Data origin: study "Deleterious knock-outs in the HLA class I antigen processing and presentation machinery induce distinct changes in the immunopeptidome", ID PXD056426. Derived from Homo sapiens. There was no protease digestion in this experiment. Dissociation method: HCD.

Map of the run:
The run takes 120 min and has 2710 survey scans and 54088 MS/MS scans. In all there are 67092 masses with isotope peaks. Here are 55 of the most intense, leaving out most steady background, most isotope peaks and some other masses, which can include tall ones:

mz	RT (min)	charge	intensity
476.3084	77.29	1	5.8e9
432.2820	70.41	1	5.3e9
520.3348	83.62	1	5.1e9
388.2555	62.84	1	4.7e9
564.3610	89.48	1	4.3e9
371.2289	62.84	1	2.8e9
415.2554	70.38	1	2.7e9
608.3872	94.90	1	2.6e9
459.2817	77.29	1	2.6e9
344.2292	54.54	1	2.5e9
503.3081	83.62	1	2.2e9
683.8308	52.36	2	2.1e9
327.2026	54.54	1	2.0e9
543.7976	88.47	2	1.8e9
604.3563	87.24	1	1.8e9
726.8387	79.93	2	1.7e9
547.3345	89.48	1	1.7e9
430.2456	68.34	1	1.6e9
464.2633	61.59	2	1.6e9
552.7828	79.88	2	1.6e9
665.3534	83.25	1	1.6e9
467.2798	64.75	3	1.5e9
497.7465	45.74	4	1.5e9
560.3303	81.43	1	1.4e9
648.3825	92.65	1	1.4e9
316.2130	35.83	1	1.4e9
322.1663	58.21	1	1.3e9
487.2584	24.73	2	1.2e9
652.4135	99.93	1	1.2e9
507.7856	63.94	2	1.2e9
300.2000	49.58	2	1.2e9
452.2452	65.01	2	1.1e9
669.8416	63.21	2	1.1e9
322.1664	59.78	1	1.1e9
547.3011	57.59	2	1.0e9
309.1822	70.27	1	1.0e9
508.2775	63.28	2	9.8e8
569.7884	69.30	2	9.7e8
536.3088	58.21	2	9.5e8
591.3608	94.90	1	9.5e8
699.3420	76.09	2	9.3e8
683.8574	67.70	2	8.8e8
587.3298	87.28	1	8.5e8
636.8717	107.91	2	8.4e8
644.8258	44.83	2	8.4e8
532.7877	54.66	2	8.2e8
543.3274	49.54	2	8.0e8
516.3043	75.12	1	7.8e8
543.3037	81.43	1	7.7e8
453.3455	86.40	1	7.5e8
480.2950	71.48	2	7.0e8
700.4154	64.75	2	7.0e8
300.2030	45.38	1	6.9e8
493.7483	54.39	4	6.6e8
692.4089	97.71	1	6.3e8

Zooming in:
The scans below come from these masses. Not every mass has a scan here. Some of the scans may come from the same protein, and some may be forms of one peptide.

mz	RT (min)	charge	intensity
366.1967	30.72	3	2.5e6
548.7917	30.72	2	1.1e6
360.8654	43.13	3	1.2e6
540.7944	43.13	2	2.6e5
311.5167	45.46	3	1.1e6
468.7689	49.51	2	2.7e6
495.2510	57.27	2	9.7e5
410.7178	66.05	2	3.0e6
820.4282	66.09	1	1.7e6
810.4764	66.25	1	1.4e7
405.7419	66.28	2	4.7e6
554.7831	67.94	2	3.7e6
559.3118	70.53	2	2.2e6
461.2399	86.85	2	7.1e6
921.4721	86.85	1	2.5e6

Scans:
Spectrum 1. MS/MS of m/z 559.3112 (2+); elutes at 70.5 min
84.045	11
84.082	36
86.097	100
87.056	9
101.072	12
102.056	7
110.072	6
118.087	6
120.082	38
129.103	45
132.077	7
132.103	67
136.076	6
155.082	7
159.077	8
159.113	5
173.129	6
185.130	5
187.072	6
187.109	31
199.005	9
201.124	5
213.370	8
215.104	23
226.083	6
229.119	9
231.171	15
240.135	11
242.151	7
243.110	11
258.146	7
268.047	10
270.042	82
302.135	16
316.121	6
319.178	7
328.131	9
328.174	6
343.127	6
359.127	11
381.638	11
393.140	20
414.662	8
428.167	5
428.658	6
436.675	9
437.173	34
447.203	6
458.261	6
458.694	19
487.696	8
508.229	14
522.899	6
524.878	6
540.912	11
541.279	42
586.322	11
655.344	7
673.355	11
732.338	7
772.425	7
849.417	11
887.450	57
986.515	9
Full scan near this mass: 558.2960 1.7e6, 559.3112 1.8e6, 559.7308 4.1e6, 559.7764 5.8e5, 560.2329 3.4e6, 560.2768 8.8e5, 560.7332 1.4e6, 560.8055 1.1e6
Peptide matches:
#1 KESLQSVDVL - 99%
From: Dihydroxyacetone phosphate acyltransferase (GNPAT, O15228)
Peak labels:
132.103 → y1 +L
231.171 → y2 +V
258.146 → b2 +KE
458.261 → b4 +SL
586.322 → b5 +Q
673.355 → b6 +S
772.425 → b7 +V
887.450 → b8 +D
986.515 → b9 +V
240.135 → b2-H2O
655.344 → b6-H2O
328.174 → b6-H2O^2
302.135 → int(SVD)
84.045 → imm. E-H2O
84.082 → imm. K-NH3
86.097 → imm. L/I
101.072 → imm. Q
102.056 → imm. E

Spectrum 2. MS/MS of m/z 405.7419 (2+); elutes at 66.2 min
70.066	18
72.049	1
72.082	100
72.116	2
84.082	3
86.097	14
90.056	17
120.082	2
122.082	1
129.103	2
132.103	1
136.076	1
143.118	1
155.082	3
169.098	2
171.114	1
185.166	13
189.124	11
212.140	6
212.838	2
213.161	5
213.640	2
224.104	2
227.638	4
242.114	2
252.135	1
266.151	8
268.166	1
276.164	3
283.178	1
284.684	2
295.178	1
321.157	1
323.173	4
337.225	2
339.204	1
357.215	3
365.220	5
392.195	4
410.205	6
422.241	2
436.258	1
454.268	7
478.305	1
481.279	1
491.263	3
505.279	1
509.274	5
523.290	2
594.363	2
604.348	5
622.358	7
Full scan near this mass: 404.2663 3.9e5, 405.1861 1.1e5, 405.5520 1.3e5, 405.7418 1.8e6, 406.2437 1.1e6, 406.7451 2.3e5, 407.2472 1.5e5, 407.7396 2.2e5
Peptide matches:
#1 VLSGPPAVA - 95%
From: Slit homolog 3 protein (SLIT3, O75094)
Peak labels:
90.056 → y1 +A
189.124 → y2 +V
213.161 → b2 +VL
357.215 → b4 +SG
454.268 → b5 +P
622.358 → b7 +PA
171.114 → y2-H2O
339.204 → b4-H2O
436.258 → b5-H2O
604.348 → b7-H2O
185.166 → a2
594.363 → a7
155.082 → int(GP)
169.098 → int(PA)
224.104 → int(SGP-H2O)
242.114 → int(SGP)
252.135 → int(GPP)
266.151 → int(PPA)
268.166 → int(PAV)
323.173 → int(GPPA)
365.220 → int(PPAV)
70.066 → imm. P
72.082 → imm. V
86.097 → imm. L/I

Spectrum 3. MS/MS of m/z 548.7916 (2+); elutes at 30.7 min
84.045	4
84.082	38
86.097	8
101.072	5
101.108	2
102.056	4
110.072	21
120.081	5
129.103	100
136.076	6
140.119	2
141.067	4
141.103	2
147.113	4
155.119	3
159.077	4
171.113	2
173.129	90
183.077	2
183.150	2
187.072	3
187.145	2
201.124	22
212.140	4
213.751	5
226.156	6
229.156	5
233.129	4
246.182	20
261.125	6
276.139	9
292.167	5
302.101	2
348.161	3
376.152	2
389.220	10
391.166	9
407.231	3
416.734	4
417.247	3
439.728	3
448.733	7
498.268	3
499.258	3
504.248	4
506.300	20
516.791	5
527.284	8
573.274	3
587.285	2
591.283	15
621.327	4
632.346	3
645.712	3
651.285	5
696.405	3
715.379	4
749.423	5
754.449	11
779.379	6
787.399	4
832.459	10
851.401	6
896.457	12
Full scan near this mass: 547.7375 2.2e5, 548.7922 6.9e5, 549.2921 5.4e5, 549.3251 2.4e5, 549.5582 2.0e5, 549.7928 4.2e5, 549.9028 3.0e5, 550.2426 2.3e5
Peptide matches:
#1 TVM(ox)KDPYKV - 99%
From: Nucleolar GTP-binding protein 2 (GNL2, Q13823)
Peak labels:
246.182 → y2 +KV
506.300 → y4 +PY
621.327 → y5 +D
749.423 → y6 +K
896.457 → y7 +M(ox)
448.733 → y7^2
498.268 → y8^2 +V
201.124 → b2 +TV
348.161 → b3 +M(ox)
591.283 → b5 +KD
851.401 → b7 +PY
229.156 → y2-NH3
832.459 → y7-CH4SO
416.734 → y7-CH4SO^2
439.728 → y7-H2O^2
527.284 → b5-CH4SO
573.274 → b5-H2O
787.399 → b7-CH4SO
173.129 → a2
516.791 → precursor-CH4SO^2
376.152 → int(DPY)
389.220 → int(PYK)
391.166 → int(M(ox)KD)
504.248 → int(KDPY)
84.082 → imm. K-NH3
101.108 → imm. K
136.076 → imm. Y

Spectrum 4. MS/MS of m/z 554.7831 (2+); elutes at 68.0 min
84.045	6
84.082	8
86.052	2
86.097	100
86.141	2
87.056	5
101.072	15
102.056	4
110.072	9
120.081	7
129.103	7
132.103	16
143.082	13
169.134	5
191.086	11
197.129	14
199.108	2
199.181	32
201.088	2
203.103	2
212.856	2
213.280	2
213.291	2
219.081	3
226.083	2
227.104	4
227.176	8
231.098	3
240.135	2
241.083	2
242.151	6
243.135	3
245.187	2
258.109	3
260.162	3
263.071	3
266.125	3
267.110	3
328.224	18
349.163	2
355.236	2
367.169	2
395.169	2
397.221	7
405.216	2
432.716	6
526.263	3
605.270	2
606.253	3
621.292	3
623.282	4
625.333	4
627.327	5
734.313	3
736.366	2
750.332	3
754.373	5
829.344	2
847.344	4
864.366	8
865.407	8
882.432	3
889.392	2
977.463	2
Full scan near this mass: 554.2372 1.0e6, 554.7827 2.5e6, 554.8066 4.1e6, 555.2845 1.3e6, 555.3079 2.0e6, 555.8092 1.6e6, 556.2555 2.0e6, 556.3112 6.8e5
Peptide matches:
#1 KEFSEENIL - 99%
From: Regulator of G-protein signaling 12 (RGS12, O14924)
Peak labels:
132.103 → y1 +L
245.187 → y2 +I
405.216 → b3 +KEF
621.292 → b5 +SE
750.332 → b6 +E
977.463 → b8 +NI
227.176 → y2-H2O
240.135 → b2-H2O
847.344 → b7-NH3
84.045 → imm. E-H2O
84.082 → imm. K-NH3
86.097 → imm. L/I
87.056 → imm. N
102.056 → imm. E
120.081 → imm. F

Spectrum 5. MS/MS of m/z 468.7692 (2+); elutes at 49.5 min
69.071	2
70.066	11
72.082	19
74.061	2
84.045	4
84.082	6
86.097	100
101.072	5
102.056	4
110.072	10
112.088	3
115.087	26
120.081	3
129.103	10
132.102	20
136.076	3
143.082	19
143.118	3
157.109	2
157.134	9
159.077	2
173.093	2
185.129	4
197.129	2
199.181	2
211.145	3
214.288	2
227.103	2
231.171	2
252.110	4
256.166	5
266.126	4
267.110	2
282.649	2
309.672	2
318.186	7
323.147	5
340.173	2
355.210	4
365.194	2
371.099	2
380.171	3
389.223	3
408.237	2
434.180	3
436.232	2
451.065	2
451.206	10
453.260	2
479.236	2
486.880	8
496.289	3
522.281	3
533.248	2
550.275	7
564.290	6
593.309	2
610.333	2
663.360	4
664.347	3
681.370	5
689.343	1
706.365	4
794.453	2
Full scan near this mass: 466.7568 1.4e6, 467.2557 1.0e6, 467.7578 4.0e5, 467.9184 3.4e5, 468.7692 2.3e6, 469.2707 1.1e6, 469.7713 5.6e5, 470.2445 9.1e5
Peptide matches:
#1 AAIANHQVL - 99%
From: Pre-mRNA-splicing factor ATP-dependent RNA helicase DHX16 (DHX16, O60231)
Peak labels:
132.102 → y1 +L
231.171 → y2 +V
496.289 → y4 +HQ
610.333 → y5 +N
681.370 → y6 +A
794.453 → y7 +I
143.082 → b2 +AA
256.166 → b3 +I
706.365 → b7
593.309 → y5-NH3
664.347 → y6-NH3
689.343 → b7-NH3
115.087 → a2
157.134 → int(AI-CO)
185.129 → int(AI)
252.110 → int(NH)
266.126 → int(HQ)
323.147 → int(ANH)
365.194 → int(HQV)
380.171 → int(NHQ)
436.232 → int(IANH)
451.206 → int(ANHQ)
479.236 → int(NHQV)
72.082 → imm. V
84.045 → imm. Q-NH3
86.097 → imm. L/I
101.072 → imm. Q
110.072 → imm. H

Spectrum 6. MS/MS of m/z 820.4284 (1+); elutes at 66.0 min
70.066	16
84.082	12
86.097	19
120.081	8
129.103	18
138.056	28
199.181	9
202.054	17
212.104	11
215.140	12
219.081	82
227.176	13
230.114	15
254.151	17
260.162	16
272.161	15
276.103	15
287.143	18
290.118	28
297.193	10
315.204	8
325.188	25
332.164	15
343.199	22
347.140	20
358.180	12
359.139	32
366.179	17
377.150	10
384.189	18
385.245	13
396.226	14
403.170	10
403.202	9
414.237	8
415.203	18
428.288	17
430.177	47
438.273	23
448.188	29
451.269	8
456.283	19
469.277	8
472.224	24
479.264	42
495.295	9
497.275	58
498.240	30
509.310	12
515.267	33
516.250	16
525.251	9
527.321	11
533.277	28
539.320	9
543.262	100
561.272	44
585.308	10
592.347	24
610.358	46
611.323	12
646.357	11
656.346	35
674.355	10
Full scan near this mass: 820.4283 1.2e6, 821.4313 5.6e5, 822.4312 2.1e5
Peptide matches:
#1 AM(ox)AGTLLGA - 95%
From: Cysteine--tRNA ligase, cytoplasmic (CARS1, P49589)
Peak labels:
260.162 → y3 +LGA
219.081 → b2 +AM(ox)
290.118 → b3 +A
347.140 → b4 +G
448.188 → b5 +T
561.272 → b6 +L
674.355 → b7 +L
456.283 → y5-H2O
384.189 → b5-CH4SO
430.177 → b5-H2O
497.275 → b6-CH4SO
543.262 → b6-H2O
610.358 → b7-CH4SO
656.346 → b7-H2O
533.277 → a6
646.357 → a7
212.104 → int(AGT-H2O)
230.114 → int(AGT)
254.151 → int(GTL-H2O)
272.161 → int(GTL)
276.103 → int(M(ox)AG)
343.199 → int(AGTL)
377.150 → int(M(ox)AGT)
385.245 → int(GTLL)
86.097 → imm. L/I

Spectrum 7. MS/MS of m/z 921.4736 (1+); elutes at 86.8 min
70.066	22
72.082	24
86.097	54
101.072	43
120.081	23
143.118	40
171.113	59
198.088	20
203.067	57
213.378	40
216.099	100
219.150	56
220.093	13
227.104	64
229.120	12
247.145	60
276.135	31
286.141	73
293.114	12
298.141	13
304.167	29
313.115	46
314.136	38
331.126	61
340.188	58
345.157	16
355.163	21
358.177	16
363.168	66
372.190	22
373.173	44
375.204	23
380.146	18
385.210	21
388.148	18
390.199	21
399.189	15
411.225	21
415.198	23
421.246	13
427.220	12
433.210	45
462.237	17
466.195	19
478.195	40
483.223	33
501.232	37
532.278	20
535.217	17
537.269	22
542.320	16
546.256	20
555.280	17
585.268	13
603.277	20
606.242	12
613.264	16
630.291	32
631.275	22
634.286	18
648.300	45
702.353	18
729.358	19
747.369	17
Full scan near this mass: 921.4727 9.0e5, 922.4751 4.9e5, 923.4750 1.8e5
Peptide matches:
#1 GLDSQFVGV - 99%
From: Sodium- and chloride-dependent creatine transporter 1 (SLC6A8, P48029)
Peak labels:
421.246 → y4
171.113 → b2 +GL
286.141 → b3 +D
373.173 → b4 +S
501.232 → b5 +Q
648.300 → b6 +F
747.369 → b7 +V
532.278 → y5-NH3
355.163 → b4-H2O
483.223 → b5-H2O
630.291 → b6-H2O
631.275 → b6-NH3
729.358 → b7-H2O
143.118 → a2
304.167 → int(FVG)
313.115 → int(DSQ-H2O)
331.126 → int(DSQ)
345.157 → int(SQF-H2O)
363.168 → int(SQF)
375.204 → int(QFV)
462.237 → int(SQFV)
478.195 → int(DSQF)
72.082 → imm. V
86.097 → imm. L/I
101.072 → imm. Q
120.081 → imm. F

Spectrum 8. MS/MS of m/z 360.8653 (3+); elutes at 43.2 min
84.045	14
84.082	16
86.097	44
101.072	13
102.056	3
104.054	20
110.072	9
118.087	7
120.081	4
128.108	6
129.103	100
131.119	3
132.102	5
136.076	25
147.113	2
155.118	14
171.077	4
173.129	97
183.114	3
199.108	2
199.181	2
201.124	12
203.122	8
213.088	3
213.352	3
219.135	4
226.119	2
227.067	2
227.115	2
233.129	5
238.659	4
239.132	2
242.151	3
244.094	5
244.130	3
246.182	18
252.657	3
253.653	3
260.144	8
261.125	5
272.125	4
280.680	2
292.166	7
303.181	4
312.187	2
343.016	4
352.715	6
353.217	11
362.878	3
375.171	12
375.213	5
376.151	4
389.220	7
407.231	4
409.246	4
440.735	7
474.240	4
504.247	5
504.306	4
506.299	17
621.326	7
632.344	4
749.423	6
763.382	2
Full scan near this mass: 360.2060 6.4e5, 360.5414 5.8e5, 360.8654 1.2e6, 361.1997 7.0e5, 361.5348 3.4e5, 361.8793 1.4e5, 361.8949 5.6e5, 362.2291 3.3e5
Relative to scan 3, this peptide measures about 15.99 Da lighter. The peaks in common include scan 3's b2, y2, y4, y5 and y6. Moved by the same mass, divided by the ion's charge: scan 3's y7^2 to 440.735.
Peptide matches:
#1 TVMKDPYKV - 99%
From: Nucleolar GTP-binding protein 2 (GNL2, Q13823)
Peak labels:
118.087 → y1 +V
246.182 → y2 +K
409.246 → y3 +Y
506.299 → y4 +P
253.653 → y4^2
621.326 → y5 +D
749.423 → y6 +K
375.213 → y6^2
440.735 → y7^2 +M
201.124 → b2 +TV
183.114 → b2-H2O
173.129 → a2
375.171 → int(MKD)
376.151 → int(DPY)
389.220 → int(PYK)
474.240 → int(VMKD)
504.247 → int(KDPY)
84.082 → imm. K-NH3
104.054 → imm. M
136.076 → imm. Y

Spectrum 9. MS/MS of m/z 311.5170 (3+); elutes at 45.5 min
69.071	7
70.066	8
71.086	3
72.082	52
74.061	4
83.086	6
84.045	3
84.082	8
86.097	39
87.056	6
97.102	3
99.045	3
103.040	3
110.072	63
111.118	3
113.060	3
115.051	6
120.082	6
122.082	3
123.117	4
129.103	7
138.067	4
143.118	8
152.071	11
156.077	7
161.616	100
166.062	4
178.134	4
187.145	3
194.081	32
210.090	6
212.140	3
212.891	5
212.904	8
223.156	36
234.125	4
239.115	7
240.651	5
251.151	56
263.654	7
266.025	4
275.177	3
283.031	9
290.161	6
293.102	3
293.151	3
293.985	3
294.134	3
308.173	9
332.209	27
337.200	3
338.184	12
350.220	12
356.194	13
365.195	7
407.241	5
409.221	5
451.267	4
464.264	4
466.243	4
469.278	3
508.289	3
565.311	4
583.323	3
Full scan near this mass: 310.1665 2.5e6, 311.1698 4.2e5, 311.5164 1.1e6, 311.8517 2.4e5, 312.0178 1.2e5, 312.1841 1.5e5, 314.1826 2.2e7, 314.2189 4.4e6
Peptide matches:
#1 HLVGGLHTV - 99%
From: Dachshund homolog 1 (DACH1, Q9UI36) (or a close relative)
Peak labels:
356.194 → y3 +HTV
469.278 → y4 +L
263.654 → y5^2 +G
583.323 → y6 +G
251.151 → b2 +HL
350.220 → b3 +V
407.241 → b4 +G
464.264 → b5 +G
338.184 → y3-H2O
451.267 → y4-H2O
508.289 → y5-H2O
565.311 → y6-H2O
332.209 → b3-H2O
223.156 → a2
87.056 → int(GG-CO)
115.051 → int(GG)
239.115 → int(HT)
308.173 → int(GLH)
365.195 → int(GGLH)
409.221 → int(GLHT)
72.082 → imm. V
74.061 → imm. T
86.097 → imm. L/I
110.072 → imm. H

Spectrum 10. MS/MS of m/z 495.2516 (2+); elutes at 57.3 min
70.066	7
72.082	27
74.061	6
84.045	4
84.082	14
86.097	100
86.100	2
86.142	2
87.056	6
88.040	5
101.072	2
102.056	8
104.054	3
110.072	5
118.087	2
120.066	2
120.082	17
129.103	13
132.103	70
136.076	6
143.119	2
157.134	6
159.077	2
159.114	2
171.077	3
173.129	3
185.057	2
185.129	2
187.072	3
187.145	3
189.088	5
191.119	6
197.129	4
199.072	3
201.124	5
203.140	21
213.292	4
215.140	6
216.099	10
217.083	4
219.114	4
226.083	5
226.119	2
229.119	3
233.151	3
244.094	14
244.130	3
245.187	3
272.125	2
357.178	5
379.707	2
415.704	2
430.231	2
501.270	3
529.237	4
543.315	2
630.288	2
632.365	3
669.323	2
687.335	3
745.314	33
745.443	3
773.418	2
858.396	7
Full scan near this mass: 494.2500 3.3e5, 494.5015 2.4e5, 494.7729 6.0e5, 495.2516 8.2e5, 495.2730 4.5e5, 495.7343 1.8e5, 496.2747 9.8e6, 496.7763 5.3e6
Peptide matches:
#1 SEERDQLL - 45%
#2 SEDRAADLL - 10%
#3 anything else - 45%
More than one sequence is compatible with the scan.
Peak labels, taking the likeliest candidate:
132.103 → y1 +L
245.187 → y2 +L
773.418 → y6
217.083 → b2 +SE
745.314 → b6
858.396 → b7 +L
199.072 → b2-H2O
189.088 → a2
216.099 → int(DQ-CO)
244.094 → int(DQ)
357.178 → int(DQL)
529.237 → int(ERDQ)
84.045 → imm. E-H2O
86.097 → imm. L/I
88.040 → imm. D
101.072 → imm. Q
102.056 → imm. E

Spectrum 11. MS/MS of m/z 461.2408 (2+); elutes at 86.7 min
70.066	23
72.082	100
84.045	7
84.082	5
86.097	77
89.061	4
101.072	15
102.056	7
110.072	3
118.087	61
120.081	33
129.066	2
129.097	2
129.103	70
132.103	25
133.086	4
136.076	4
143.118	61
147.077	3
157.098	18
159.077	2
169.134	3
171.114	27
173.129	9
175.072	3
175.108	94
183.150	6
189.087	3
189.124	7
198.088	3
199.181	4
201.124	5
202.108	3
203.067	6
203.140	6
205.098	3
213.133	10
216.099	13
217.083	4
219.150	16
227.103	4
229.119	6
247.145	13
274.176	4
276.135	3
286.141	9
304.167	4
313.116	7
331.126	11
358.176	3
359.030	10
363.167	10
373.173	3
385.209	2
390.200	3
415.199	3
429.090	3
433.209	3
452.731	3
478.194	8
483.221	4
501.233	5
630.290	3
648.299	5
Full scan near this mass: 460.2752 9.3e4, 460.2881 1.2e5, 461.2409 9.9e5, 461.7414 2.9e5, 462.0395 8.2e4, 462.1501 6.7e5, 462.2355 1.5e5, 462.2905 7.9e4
The same neutral mass as scan 7, at another charge and at about the same time. Shared peaks include scan 7's b2, b3, b4, b5 and b6.
Peptide matches:
#1 GLDSQFVGV - 99%
From: Sodium- and chloride-dependent creatine transporter 1 (SLC6A8, P48029)
Peak labels:
118.087 → y1 +V
175.108 → y2 +G
274.176 → y3 +V
171.114 → b2 +GL
286.141 → b3 +D
373.173 → b4 +S
501.233 → b5 +Q
648.299 → b6 +F
157.098 → y2-H2O
483.221 → b5-H2O
630.290 → b6-H2O
143.118 → a2
452.731 → precursor-NH3^2
175.072 → int(DS-CO)
198.088 → int(SQ-H2O)
201.124 → int(LD-CO)
203.067 → int(DS)
216.099 → int(SQ)
219.150 → int(FV-CO)
229.119 → int(LD)
247.145 → int(FV)
276.135 → int(QF)
304.167 → int(FVG)
313.116 → int(DSQ-H2O)
331.126 → int(DSQ)
363.167 → int(SQF)
478.194 → int(DSQF)
72.082 → imm. V
84.045 → imm. Q-NH3
86.097 → imm. L/I
101.072 → imm. Q
120.081 → imm. F

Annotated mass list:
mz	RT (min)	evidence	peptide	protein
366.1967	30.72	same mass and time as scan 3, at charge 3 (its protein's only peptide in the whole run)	TVM(ox)KDPYKV	GNL2 (rests on one peptide)
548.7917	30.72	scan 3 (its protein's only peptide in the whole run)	TVM(ox)KDPYKV	GNL2 (rests on one peptide)
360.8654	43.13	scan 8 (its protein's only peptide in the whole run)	TVMKDPYKV	GNL2 (rests on one peptide)
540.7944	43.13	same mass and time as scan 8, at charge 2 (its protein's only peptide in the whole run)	TVMKDPYKV	GNL2 (rests on one peptide)
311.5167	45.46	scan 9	HLVGGLHTV	DACH1 (or a close relative)
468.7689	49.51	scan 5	AAIANHQVL	DHX16
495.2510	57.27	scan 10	SEERDQLL (only a guess)	-
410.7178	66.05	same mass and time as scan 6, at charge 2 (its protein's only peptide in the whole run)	AM(ox)AGTLLGA	CARS1 (rests on one peptide)
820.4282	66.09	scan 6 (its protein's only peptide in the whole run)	AM(ox)AGTLLGA	CARS1 (rests on one peptide)
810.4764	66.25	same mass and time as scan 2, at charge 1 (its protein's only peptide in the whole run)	VLSGPPAVA	SLIT3 (rests on one peptide)
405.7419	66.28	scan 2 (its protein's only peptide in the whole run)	VLSGPPAVA	SLIT3 (rests on one peptide)
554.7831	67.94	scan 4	KEFSEENIL	RGS12
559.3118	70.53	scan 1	KESLQSVDVL	GNPAT
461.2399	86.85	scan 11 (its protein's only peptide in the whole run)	GLDSQFVGV	SLC6A8 (rests on one peptide)
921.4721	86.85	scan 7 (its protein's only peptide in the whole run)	GLDSQFVGV	SLC6A8 (rests on one peptide)